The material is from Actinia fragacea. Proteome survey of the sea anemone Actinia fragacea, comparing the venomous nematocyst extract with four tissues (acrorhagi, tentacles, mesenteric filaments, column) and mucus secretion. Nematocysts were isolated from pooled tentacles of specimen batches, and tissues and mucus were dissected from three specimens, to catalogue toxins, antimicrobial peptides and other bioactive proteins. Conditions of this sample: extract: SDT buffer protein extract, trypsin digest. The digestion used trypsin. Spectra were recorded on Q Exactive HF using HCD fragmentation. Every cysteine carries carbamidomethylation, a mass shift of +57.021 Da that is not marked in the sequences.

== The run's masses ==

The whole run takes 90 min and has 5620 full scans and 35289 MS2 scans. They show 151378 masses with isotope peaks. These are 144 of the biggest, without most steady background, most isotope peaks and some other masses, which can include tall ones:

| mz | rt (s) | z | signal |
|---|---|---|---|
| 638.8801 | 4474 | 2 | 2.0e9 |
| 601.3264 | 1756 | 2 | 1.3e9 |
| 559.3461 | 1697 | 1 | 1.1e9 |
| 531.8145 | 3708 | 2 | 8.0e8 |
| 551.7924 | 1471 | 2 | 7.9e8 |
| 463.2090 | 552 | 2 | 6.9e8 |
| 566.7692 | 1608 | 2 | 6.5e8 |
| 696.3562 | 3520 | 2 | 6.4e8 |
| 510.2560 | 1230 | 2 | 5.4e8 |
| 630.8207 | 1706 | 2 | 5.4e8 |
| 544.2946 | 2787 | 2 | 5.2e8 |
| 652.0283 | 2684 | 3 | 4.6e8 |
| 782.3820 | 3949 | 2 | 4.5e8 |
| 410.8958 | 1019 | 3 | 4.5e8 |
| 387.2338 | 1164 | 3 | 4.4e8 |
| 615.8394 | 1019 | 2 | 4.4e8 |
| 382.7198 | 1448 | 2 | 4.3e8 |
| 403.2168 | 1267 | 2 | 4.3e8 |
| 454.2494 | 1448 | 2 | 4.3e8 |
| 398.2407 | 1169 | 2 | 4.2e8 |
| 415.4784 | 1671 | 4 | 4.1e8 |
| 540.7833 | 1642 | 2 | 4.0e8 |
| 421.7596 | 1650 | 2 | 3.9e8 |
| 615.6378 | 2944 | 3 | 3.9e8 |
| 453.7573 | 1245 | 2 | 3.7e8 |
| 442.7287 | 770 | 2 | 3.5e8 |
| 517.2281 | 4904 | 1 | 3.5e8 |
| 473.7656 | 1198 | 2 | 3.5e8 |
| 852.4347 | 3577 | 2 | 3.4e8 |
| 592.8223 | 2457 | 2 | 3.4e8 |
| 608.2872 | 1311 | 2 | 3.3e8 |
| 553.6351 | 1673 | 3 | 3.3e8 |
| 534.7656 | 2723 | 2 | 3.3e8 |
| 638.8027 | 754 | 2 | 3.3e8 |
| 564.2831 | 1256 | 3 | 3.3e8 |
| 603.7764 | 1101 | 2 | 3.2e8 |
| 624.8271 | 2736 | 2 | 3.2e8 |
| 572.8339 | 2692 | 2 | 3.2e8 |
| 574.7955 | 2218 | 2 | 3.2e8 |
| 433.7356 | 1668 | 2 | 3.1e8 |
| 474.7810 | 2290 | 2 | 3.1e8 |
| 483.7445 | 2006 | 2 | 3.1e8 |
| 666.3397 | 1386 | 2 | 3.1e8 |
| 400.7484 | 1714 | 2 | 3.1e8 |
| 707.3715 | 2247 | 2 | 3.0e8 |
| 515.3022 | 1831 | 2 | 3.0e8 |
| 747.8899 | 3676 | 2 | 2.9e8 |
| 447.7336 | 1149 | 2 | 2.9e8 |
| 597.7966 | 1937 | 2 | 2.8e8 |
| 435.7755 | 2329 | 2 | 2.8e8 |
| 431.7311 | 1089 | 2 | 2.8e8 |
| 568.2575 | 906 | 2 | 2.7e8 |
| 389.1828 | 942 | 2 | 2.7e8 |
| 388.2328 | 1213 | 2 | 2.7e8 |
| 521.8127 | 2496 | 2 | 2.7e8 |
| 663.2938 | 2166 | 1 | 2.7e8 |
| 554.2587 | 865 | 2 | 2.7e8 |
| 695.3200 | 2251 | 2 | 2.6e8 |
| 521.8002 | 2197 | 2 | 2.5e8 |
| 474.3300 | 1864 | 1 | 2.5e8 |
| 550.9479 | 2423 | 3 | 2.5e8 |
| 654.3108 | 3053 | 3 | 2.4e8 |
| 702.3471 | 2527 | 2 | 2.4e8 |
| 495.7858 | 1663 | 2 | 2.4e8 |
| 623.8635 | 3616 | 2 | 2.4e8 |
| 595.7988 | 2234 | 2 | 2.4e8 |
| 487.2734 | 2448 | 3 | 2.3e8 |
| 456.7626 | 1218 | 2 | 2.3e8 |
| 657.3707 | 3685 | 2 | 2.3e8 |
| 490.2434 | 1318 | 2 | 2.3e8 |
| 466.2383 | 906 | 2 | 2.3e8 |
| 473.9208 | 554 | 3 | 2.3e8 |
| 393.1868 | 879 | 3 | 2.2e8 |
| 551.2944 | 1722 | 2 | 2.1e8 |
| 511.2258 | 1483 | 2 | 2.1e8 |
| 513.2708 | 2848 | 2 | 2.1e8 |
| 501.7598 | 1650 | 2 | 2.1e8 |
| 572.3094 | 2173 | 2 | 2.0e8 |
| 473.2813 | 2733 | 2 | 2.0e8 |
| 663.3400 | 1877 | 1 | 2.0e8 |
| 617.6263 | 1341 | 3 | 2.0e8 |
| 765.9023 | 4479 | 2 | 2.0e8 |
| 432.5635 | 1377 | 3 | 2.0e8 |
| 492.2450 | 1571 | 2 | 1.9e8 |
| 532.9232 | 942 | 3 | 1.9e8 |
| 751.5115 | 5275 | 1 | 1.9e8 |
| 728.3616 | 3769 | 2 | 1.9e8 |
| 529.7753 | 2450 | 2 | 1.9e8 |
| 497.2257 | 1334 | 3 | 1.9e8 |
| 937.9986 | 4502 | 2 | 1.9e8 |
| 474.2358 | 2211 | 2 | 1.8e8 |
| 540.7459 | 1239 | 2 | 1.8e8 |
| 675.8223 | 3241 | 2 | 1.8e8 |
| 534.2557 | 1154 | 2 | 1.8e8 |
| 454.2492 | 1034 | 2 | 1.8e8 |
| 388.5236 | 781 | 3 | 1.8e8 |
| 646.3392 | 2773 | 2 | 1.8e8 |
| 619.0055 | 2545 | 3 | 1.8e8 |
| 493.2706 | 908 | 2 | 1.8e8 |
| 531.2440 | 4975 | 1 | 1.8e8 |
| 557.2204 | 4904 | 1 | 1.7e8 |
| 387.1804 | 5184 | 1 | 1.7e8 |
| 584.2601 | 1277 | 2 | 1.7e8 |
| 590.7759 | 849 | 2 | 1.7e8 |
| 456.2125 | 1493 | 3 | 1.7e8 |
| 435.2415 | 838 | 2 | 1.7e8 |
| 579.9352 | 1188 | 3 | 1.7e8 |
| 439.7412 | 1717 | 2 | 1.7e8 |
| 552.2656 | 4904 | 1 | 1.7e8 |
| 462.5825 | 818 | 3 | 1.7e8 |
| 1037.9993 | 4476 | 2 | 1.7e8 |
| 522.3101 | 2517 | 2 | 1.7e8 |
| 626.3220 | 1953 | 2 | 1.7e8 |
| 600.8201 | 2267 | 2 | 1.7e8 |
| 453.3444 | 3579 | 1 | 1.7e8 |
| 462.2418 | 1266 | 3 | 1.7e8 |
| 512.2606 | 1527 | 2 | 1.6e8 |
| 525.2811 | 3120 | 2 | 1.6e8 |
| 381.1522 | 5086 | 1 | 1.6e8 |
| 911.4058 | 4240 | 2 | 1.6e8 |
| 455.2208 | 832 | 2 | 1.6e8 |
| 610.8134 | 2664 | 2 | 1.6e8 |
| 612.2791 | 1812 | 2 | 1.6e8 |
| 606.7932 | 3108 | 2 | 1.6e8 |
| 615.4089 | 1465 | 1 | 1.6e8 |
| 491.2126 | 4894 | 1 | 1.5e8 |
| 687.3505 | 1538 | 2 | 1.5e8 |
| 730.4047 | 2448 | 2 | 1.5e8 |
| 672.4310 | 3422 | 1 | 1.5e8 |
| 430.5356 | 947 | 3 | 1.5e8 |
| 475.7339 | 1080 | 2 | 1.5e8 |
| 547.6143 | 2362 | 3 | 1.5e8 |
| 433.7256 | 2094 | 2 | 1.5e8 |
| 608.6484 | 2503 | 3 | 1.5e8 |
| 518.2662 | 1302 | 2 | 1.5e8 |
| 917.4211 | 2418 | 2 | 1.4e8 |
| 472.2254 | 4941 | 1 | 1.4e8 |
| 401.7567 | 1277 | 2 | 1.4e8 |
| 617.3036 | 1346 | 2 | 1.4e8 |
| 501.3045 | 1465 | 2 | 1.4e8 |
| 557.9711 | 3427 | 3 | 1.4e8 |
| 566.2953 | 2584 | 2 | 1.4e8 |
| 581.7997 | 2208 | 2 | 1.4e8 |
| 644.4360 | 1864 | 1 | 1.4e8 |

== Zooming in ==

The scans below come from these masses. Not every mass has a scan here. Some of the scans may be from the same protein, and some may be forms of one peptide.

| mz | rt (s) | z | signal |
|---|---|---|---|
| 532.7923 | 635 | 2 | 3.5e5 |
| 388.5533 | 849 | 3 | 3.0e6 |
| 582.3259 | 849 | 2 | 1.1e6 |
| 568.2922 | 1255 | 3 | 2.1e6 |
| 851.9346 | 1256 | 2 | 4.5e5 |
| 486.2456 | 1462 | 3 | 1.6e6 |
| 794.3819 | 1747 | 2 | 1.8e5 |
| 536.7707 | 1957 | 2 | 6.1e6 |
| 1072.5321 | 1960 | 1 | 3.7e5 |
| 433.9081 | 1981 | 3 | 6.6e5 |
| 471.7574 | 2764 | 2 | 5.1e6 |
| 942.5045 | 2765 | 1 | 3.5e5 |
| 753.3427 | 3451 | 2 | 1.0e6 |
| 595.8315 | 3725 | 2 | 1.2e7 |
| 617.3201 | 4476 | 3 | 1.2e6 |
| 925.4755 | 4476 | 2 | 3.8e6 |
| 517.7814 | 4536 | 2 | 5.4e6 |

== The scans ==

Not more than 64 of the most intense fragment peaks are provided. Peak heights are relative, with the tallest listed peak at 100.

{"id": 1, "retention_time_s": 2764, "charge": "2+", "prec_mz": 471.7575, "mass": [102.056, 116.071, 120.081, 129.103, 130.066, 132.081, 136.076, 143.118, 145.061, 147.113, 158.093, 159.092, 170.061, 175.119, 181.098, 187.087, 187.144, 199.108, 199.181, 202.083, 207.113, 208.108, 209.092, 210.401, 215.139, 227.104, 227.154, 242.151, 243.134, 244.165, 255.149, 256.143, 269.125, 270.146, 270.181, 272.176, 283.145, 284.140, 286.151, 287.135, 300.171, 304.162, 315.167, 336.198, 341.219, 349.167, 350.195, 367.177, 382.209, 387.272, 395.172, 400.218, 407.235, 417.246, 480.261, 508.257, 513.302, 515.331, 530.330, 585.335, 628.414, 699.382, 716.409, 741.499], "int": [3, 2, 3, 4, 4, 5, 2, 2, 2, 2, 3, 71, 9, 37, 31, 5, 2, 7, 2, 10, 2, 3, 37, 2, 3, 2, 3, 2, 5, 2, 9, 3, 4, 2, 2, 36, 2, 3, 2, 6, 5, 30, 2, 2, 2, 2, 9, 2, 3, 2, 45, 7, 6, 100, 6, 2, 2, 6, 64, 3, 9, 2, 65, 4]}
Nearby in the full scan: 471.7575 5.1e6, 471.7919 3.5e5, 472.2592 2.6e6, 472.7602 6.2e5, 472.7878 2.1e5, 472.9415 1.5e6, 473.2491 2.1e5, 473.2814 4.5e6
Labelled peaks: 417.25 [y3] | 159.09 [imm(W)] | 716.41 [y5] | 530.33 [y4] | 395.17 [b3-18] | 209.09 [b2-18] | 175.12 [y1] | 272.18 [internal WI-28] | 304.16 [y2] | 350.20 [y5-17^2] | 199.11 [a2] | 400.22 [y3-17] | 287.14 [y2-17] | 407.24 [y6^2] | 243.13 [internal LE] | 300.17 [internal WI] | 256.14 [internal PW-28] | 158.09 [y1-17] | 284.14 [internal PW] | 215.14 [internal LE-28] | 102.06 [a1] | 508.26 [b4-18] | 227.10 [b2] | 513.30 [y4-17] | 286.15 [y2-18] | 699.38 [y5-17]
Candidates:
1. EPWILER, probability 0.99

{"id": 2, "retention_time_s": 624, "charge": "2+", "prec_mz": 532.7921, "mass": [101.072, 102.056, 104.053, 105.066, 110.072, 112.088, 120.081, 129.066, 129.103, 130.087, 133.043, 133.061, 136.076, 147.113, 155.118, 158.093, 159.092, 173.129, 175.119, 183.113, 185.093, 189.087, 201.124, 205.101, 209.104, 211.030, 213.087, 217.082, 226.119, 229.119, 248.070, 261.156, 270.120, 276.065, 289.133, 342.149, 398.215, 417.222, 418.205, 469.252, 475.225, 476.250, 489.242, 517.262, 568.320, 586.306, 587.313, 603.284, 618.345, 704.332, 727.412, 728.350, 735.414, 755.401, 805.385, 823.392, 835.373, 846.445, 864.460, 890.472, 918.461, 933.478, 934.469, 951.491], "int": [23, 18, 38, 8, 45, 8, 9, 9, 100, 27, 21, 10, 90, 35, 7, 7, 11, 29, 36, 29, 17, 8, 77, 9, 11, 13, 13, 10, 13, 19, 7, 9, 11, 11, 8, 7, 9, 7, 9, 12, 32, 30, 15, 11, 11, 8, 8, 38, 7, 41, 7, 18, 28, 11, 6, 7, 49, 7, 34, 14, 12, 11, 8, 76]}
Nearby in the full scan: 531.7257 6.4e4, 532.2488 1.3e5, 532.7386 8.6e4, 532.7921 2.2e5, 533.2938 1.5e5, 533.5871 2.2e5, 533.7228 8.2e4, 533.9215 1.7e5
Labelled peaks: 129.10 [y1-18] | 136.08 [imm(Y)] | 201.12 [b2] | 951.49 [y8] | 147.11 [y1] | 864.46 [y7] | 476.25 [y8^2] | 173.13 [a2] | 183.11 [b2-18] | 735.41 [y6] | 130.09 [y1-17] | 102.06 [imm(E)] | 755.40 [b7] | 933.48 [y8-18] | 112.09 [imm(R-17)] | 587.31 [b5] | 934.47 [y8-17] | 727.41 [a7] | 846.45 [y7-18]
Candidates:
1. LSETRPAYK, probability 0.99

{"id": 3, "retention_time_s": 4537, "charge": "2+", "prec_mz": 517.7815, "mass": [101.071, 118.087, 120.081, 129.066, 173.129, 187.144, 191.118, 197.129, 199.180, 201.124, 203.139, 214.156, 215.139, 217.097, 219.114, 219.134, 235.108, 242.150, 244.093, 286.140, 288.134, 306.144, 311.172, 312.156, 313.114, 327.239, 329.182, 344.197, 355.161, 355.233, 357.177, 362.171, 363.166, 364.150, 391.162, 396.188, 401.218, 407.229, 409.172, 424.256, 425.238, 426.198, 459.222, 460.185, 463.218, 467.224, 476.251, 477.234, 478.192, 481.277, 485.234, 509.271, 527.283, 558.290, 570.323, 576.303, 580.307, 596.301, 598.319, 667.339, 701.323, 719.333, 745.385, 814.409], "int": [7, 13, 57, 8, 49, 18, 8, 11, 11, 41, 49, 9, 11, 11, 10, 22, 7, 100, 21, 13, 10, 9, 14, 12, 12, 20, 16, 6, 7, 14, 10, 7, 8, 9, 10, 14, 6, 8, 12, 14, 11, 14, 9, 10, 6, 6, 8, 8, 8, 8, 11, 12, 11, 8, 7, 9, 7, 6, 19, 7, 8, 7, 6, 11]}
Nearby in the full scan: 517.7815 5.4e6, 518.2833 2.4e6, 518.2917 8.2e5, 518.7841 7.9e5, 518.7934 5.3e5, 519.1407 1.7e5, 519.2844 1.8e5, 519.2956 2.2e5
Labelled peaks: 242.15 [b3] | 120.08 [imm(F)] | 203.14 [y2] | 244.09 [internal GDA] | 327.24 [a4] | 598.32 [b7] | 355.23 [b4] | 286.14 [internal IGD] | 509.27 [precursor-17^2] | 527.28 [b6] | 814.41 [b9-18] | 288.13 [internal AFS-18] | 357.18 [internal IGDA] | 391.16 [internal GDAF] | 306.14 [internal AFS] | 214.16 [a3] | 129.07 [b2] | 570.32 [a7] | 580.31 [b7-18] | 101.07 [a2] | 745.39 [b8]
Candidates:
1. AGLIGDAFSLA, probability 0.99

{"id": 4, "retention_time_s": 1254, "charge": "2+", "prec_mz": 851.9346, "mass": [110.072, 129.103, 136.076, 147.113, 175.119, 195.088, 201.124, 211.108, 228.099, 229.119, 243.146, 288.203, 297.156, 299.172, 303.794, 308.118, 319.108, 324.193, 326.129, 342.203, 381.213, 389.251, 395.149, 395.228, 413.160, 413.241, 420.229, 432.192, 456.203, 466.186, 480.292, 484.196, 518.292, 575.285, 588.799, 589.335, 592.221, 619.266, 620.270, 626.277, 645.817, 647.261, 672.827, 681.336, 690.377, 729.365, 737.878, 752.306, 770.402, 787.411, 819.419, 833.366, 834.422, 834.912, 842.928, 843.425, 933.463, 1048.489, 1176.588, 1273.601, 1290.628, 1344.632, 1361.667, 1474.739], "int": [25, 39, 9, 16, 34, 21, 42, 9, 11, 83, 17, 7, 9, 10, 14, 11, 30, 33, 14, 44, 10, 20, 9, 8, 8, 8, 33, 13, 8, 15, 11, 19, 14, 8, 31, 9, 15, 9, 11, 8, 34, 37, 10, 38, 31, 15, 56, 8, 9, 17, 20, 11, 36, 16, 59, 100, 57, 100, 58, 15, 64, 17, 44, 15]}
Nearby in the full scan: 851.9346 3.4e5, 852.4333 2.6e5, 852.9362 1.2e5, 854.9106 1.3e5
Labelled peaks: 843.43 [precursor-17^2] | 1048.49 [y9] | 229.12 [b2] | 1290.63 [y11] | 842.93 [precursor-18^2] | 1176.59 [y10] | 933.46 [y8] | 737.88 [y13^2] | 342.20 [b3] | 1361.67 [y12] | 201.12 [a2] | 681.34 [y12^2] | 175.12 [y1] | 645.82 [y11^2] | 324.19 [b3-18] | 690.38 [y6] | 588.80 [y10^2] | 819.42 [y7] | 389.25 [y3] | 1344.63 [y12-17] | 243.15 [internal NK] | 787.41 [y14^2] | 729.37 [y13-17^2] | 1474.74 [y13] | 1273.60 [y11-17] | 518.29 [y4] | 672.83 [y12-17^2] | 299.17 [internal LAN] | 589.34 [y5] | 770.40 [b7] | 211.11 [b2-18] | 395.23 [b4-18] | 413.24 [b4] | 288.20 [y2]
Candidates:
1. EVLANKDNETAETIR, probability 0.99

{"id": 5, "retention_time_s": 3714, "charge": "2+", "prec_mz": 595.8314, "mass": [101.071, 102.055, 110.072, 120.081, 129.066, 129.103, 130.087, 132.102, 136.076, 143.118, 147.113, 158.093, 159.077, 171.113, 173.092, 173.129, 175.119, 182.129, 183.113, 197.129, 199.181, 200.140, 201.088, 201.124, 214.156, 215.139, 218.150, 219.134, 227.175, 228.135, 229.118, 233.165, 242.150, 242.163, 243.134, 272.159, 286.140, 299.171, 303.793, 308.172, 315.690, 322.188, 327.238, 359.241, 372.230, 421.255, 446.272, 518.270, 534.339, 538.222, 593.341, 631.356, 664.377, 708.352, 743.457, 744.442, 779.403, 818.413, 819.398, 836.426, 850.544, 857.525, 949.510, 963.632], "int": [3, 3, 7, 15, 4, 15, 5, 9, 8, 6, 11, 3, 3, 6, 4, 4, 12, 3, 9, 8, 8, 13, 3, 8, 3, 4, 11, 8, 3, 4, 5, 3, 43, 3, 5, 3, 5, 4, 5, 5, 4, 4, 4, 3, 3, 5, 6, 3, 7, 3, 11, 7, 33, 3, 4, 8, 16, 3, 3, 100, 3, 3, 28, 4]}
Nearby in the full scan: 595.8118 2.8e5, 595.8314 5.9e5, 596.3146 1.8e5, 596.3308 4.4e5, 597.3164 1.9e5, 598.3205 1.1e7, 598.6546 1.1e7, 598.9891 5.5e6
Against scan 3, the neutral mass is about 156.10 Da heavier. Recurring here: that scan's b2 and b3. Shifted by that mass: that scan's y2 to 359.24 (y3 here).
Labelled peaks: 836.43 [y8] | 242.15 [b3] | 664.38 [y6] | 949.51 [y9] | 779.40 [y7] | 120.08 [imm(F)] | 175.12 [y1] | 593.34 [y5] | 183.11 [internal SL-18] | 201.12 [internal SL] | 199.18 [internal LI-28] | 446.27 [y4] | 171.11 [internal GL] | 143.12 [internal GL-28] | 286.14 [internal IGD] | 129.07 [b2] | 173.13 [internal SL-28] | 214.16 [a3] | 101.07 [a2] | 158.09 [y1-17] | 272.16 [internal SLA] | 359.24 [y3] | 227.18 [internal LI] | 819.40 [y8-17] | 818.41 [y8-18]
Candidates:
1. AGLIGDAFSLAR, probability 0.99

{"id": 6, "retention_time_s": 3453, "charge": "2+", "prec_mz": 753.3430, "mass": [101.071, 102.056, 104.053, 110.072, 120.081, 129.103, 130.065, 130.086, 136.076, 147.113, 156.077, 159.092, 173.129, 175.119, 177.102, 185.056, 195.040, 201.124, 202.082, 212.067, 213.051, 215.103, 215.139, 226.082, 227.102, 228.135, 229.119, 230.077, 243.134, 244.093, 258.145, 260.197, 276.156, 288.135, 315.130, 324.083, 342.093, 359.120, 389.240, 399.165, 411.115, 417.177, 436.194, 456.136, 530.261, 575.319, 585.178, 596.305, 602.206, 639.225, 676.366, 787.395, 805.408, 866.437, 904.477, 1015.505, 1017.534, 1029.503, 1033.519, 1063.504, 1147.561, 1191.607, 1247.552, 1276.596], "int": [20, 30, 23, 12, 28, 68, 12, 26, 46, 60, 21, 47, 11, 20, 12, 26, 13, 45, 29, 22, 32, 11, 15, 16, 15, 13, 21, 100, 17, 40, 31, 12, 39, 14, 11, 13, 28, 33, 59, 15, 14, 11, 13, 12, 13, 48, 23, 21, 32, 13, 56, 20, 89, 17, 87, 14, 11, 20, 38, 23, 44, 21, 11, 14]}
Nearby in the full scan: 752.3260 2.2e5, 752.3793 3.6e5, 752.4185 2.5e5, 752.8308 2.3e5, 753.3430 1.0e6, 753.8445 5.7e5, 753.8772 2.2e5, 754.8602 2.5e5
Labelled peaks: 230.08 [b2] | 805.41 [y6] | 904.48 [y7] | 129.10 [y1-18] | 147.11 [y1] | 389.24 [y3] | 676.37 [y5] | 575.32 [y4] | 159.09 [imm(W)] | 201.12 [internal EV-28] | 1147.56 [y9] | 244.09 [internal NE] | 276.16 [y2] | 1033.52 [y8] | 359.12 [b3] | 602.21 [b5] | 213.05 [b2-17] | 258.15 [y2-18] | 102.06 [imm(E)] | 202.08 [a2] | 342.09 [b3-17] | 130.09 [y1-17] | 585.18 [b5-17] | 212.07 [b2-18] | 229.12 [internal EV] | 787.40 [y6-18] | 243.13 [internal LE] | 226.08 [internal NE-18] | 399.17 [internal ETW-18] | 215.14 [internal LE-28] | 1276.60 [y10] | 1015.51 [y8-18] | 288.14 [internal TW] | 530.26 [internal ETWL] | 456.14 [b4-17] | 417.18 [internal ETW]
Candidates:
1. DNENEVETWLEK, probability 0.99

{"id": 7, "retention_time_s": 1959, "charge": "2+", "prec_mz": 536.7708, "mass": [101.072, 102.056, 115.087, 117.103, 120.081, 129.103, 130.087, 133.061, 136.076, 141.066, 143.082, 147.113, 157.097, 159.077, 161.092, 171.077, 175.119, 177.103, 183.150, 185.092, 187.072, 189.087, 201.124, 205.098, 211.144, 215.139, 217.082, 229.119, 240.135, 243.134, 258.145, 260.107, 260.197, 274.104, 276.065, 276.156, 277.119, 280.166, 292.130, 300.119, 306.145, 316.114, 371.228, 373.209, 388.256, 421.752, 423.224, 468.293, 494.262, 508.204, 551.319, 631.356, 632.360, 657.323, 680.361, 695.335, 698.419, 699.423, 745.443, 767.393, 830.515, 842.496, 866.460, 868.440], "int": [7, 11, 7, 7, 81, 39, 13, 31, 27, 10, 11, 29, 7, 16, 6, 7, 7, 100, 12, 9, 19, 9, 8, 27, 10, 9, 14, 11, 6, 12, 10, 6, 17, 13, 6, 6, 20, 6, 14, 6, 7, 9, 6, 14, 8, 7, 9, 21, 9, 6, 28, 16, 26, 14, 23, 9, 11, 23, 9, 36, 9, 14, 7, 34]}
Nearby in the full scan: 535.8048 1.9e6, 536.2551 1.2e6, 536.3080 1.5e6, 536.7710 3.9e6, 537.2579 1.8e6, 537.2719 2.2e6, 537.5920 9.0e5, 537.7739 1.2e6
Labelled peaks: 177.10 [a2] | 120.08 [imm(F)] | 129.10 [y1-18] | 767.39 [y6] | 868.44 [y7] | 147.11 [y1] | 551.32 [y4] | 205.10 [b2] | 136.08 [imm(Y)] | 680.36 [y5] | 260.20 [y2] | 217.08 [internal SE] | 292.13 [internal YQ] | 130.09 [y1-17] | 102.06 [imm(E)] | 189.09 [internal TS] | 388.26 [y3] | 171.08 [internal TS-18] | 101.07 [imm(Q)] | 306.15 [b3] | 508.20 [internal SEYQ] | 371.23 [y3-17] | 161.09 [internal TS-28]
Candidates:
1. GFTSEYQLK, probability 0.99

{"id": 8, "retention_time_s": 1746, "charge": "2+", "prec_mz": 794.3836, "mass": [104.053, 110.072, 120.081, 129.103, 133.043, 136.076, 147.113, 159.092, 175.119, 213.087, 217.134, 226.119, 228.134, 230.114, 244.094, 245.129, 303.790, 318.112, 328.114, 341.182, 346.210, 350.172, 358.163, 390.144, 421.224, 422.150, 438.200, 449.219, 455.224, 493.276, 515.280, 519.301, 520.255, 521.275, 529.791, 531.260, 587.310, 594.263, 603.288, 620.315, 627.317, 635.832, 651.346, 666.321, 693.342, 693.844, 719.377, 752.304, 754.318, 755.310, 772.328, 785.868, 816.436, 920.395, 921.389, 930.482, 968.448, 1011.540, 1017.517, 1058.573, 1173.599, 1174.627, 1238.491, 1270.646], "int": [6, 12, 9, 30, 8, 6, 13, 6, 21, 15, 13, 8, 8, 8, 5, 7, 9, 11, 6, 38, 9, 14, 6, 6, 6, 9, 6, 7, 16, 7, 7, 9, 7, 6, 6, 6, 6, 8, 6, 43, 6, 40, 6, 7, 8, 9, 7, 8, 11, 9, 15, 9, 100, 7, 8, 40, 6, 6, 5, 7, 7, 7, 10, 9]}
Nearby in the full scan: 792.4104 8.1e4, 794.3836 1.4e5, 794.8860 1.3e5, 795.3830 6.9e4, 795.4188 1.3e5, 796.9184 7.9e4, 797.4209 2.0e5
Labelled peaks: 816.44 [y7] | 620.32 [y5] | 635.83 [y11^2] | 930.48 [y8] | 341.18 [internal PDK] | 175.12 [y1] | 455.22 [internal PDKN] | 213.09 [internal DP] | 772.33 [b7] | 318.11 [b3] | 754.32 [b7-18] | 120.08 [imm(F)] | 1270.65 [y11] | 785.87 [precursor-17^2] | 755.31 [b7-17] | 693.84 [y12^2 isotope] | 693.34 [y12^2] | 1173.60 [y10] | 719.38 [y6] | 1058.57 [y9] | 603.29 [y5-17] | 627.32 [y11-17^2] | 104.05 [imm(M)] | 651.35 [internal PDKNPV] | 529.79 [y9^2] | 328.11 [internal DPD] | 587.31 [y10^2] | 968.45 [b9] | 521.28 [y9-17^2]
Candidates:
1. MADPDKNPVPSNFR, probability 0.99

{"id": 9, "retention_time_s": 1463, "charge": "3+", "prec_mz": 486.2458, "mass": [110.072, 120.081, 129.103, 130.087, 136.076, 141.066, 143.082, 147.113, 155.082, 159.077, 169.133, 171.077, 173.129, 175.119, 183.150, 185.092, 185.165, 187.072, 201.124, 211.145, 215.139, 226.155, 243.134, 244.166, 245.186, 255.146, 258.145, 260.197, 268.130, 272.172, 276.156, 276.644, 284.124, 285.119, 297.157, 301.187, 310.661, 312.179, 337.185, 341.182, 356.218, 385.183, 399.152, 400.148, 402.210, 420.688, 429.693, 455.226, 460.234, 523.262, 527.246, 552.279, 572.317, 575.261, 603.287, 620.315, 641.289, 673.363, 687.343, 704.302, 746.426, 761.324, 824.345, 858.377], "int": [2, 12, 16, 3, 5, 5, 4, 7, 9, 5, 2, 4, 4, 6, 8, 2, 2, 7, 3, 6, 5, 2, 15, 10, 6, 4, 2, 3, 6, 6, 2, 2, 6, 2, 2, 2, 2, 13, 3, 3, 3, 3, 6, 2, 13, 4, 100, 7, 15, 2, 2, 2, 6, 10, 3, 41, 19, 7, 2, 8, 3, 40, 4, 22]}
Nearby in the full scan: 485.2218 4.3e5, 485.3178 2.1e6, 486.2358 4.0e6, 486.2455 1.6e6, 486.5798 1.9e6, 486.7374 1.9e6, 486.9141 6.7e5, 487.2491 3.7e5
Against scan 8, this peptide measures about 131.04 Da lighter. Recurring here: that scan's y1 and y5. Moved by the same mass: that scan's b3 to 187.07 (b2 here), b7 to 641.29 (b6 here).
Labelled peaks: 620.32 [y5] | 641.29 [b6] | 120.08 [imm(F)] | 187.07 [b2] | 455.23 [internal PDKN] | 175.12 [y1] | 399.15 [b4] | 284.12 [b3] | 159.08 [a2] | 603.29 [y5-17] | 341.18 [internal PDK] | 310.66 [y5^2] | 552.28 [internal PDKNP] | 523.26 [y4] | 527.25 [b5]
Candidates:
1. ADPDKNPVPSNFR, probability 0.99

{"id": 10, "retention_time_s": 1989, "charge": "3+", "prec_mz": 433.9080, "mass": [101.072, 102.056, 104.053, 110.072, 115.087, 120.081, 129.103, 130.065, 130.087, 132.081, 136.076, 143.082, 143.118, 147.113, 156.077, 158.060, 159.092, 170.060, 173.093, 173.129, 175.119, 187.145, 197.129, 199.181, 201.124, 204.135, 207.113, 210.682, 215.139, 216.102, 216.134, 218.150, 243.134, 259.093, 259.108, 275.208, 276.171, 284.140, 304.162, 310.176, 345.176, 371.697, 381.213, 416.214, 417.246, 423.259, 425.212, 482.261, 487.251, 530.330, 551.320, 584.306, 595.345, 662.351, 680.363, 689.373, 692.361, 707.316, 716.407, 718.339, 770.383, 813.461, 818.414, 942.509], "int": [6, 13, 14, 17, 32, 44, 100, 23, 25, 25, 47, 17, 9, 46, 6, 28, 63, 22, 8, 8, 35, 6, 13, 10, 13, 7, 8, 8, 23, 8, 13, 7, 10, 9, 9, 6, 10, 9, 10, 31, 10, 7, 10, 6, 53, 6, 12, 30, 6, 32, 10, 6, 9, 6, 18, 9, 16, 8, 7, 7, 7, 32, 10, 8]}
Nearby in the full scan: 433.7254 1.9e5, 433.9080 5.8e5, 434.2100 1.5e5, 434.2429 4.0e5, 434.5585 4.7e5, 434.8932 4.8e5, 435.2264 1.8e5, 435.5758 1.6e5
Relative to scan 1, this peptide measures about 357.20 Da heavier. The peaks in common include that scan's y1, y2, y3, y4 and y5. Shifted by that mass: scan 1's b2 to 584.31 (b6 here).
Labelled peaks: 159.09 [imm(W)] | 417.25 [y3] | 175.12 [y1] | 813.46 [y6] | 115.09 [a2] | 530.33 [y4] | 143.08 [b2] | 102.06 [imm(E)] | 345.18 [internal SKE] | 304.16 [y2] | 284.14 [b6-17^2] | 942.51 [y7] | 770.38 [b7] | 716.41 [y5] | 487.25 [b5] | 416.21 [internal ASKE] | 584.31 [b6]
Candidates:
1. AASKEPWILER, probability 0.99

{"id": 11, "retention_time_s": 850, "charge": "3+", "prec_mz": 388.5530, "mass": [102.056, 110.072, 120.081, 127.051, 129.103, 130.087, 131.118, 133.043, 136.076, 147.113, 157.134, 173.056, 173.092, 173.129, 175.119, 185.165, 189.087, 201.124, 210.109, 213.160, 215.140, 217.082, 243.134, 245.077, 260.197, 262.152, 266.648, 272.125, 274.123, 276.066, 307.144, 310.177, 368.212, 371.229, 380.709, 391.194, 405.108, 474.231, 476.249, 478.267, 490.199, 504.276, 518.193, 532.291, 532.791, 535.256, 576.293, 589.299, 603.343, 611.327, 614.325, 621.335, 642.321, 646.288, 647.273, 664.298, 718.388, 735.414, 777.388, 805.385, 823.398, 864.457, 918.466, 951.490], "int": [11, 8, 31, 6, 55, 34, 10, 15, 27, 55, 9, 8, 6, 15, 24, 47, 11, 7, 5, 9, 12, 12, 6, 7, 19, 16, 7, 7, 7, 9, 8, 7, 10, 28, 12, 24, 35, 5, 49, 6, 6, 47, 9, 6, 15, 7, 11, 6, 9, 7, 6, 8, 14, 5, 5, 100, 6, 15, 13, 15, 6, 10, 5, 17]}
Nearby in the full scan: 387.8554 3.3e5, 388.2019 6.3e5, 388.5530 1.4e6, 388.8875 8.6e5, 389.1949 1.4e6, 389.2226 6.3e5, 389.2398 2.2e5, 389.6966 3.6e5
Against scan 2, the neutral mass is about 99.07 Da heavier. Recurring here: scan 2's y1, y6, y7, y8 and y8^2.
Labelled peaks: 129.10 [y1-18] | 147.11 [y1] | 476.25 [y8^2] | 185.17 [a2] | 130.09 [y1-17] | 136.08 [imm(Y)] | 951.49 [y8] | 735.41 [y6] | 532.79 [y9^2] | 102.06 [imm(E)] | 368.21 [y6^2] | 864.46 [y7] | 213.16 [b2] | 310.18 [y2] | 478.27 [y4] | 718.39 [y6-17] | 474.23 [internal SETR]
Candidates:
1. VLSETRPAYK, probability 0.99

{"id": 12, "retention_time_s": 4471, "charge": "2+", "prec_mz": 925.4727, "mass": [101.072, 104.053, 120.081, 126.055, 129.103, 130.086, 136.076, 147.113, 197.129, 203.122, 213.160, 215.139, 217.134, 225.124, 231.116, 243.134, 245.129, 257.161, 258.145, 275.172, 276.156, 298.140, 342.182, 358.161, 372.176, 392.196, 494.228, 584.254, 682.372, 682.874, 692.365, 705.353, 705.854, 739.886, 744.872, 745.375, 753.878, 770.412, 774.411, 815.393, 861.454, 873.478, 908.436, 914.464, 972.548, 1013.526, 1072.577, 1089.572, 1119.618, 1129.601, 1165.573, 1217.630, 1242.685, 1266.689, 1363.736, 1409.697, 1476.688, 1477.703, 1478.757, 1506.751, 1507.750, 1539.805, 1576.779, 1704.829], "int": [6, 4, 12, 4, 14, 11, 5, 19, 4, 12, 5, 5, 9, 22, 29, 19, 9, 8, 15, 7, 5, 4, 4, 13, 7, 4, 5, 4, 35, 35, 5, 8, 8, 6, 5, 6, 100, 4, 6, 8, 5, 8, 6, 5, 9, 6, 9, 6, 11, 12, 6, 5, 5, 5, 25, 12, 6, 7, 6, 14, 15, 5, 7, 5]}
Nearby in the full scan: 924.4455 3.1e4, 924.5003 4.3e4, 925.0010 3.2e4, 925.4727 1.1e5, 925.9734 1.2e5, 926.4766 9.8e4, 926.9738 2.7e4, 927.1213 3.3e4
Labelled peaks: 682.87 [y11^2 isotope] | 682.37 [y11^2] | 1363.74 [y11] | 225.12 [b2-18] | 243.13 [b2] | 147.11 [y1] | 258.15 [y2-17] | 129.10 [y1-18] | 358.16 [internal LED] | 120.08 [imm(F)] | 1119.62 [y9] | 130.09 [y1-17] | 972.55 [y8] | 257.16 [y2-18] | 873.48 [y7] | 372.18 [b3] | 1477.70 [b12 isotope] | 275.17 [y2] | 1478.76 [y12] | 739.89 [y12^2] | 101.07 [imm(Q)] | 774.41 [y6] | 1476.69 [b12] | 215.14 [a2] | 1266.69 [y10] | 392.20 [internal PFF] | 584.25 [b5]
Candidates:
1. [+42.0106]-SLEDPFFVVRDEVQK, probability 0.99

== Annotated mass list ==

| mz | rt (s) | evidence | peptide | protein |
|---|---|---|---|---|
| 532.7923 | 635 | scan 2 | LSETRPAYK | Aminopeptidase (A0A6P8I2F1) |
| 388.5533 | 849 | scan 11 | VLSETRPAYK | Aminopeptidase (A0A6P8I2F1) |
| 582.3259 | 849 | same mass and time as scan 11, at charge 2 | VLSETRPAYK | Aminopeptidase (A0A6P8I2F1) |
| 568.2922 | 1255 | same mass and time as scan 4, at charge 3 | EVLANKDNETAETIR | Stress-70 protein, mitochondrial-like (A0A6P8HYV7) |
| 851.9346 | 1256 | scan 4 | EVLANKDNETAETIR | Stress-70 protein, mitochondrial-like (A0A6P8HYV7) |
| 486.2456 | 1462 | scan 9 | ADPDKNPVPSNFR | Aminopeptidase (A0A6P8I2F1) |
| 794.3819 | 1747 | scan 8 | MADPDKNPVPSNFR | Aminopeptidase (A0A6P8I2F1) |
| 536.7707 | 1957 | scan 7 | GFTSEYQLK | Aminopeptidase (A0A6P8I2F1) |
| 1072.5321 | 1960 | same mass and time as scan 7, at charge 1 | GFTSEYQLK | Aminopeptidase (A0A6P8I2F1) |
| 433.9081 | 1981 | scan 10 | AASKEPWILER | Aminopeptidase (A0A6P8I2F1) |
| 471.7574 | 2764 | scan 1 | EPWILER | Aminopeptidase (A0A6P8I2F1) |
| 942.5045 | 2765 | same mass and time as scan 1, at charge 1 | EPWILER | Aminopeptidase (A0A6P8I2F1) |
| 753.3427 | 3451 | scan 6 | DNENEVETWLEK | Aminopeptidase (A0A6P8I2F1) |
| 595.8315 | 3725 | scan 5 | AGLIGDAFSLAR | Aminopeptidase (A0A6P8I2F1) |
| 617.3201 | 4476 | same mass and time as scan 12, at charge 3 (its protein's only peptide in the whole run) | [+42.0106]-SLEDPFFVVRDEVQK | Syntaxin-6-like (A0A6P8I6M6) (rests on one peptide) |
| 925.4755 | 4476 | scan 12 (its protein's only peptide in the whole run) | [+42.0106]-SLEDPFFVVRDEVQK | Syntaxin-6-like (A0A6P8I6M6) (rests on one peptide) |
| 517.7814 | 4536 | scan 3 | AGLIGDAFSLA | Aminopeptidase (A0A6P8I2F1) |

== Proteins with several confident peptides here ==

- Scans 1, 2, 3, 5, 6, 7, 8, 9, 10 and 11: 10 peptides of Aminopeptidase (LOC116295370, A0A6P8I2F1, Actinia tenebrosa). These scans cover residues 643-654, 692-701, 762-775, 815-825, 850-858 and 893-904 of its 912 residues.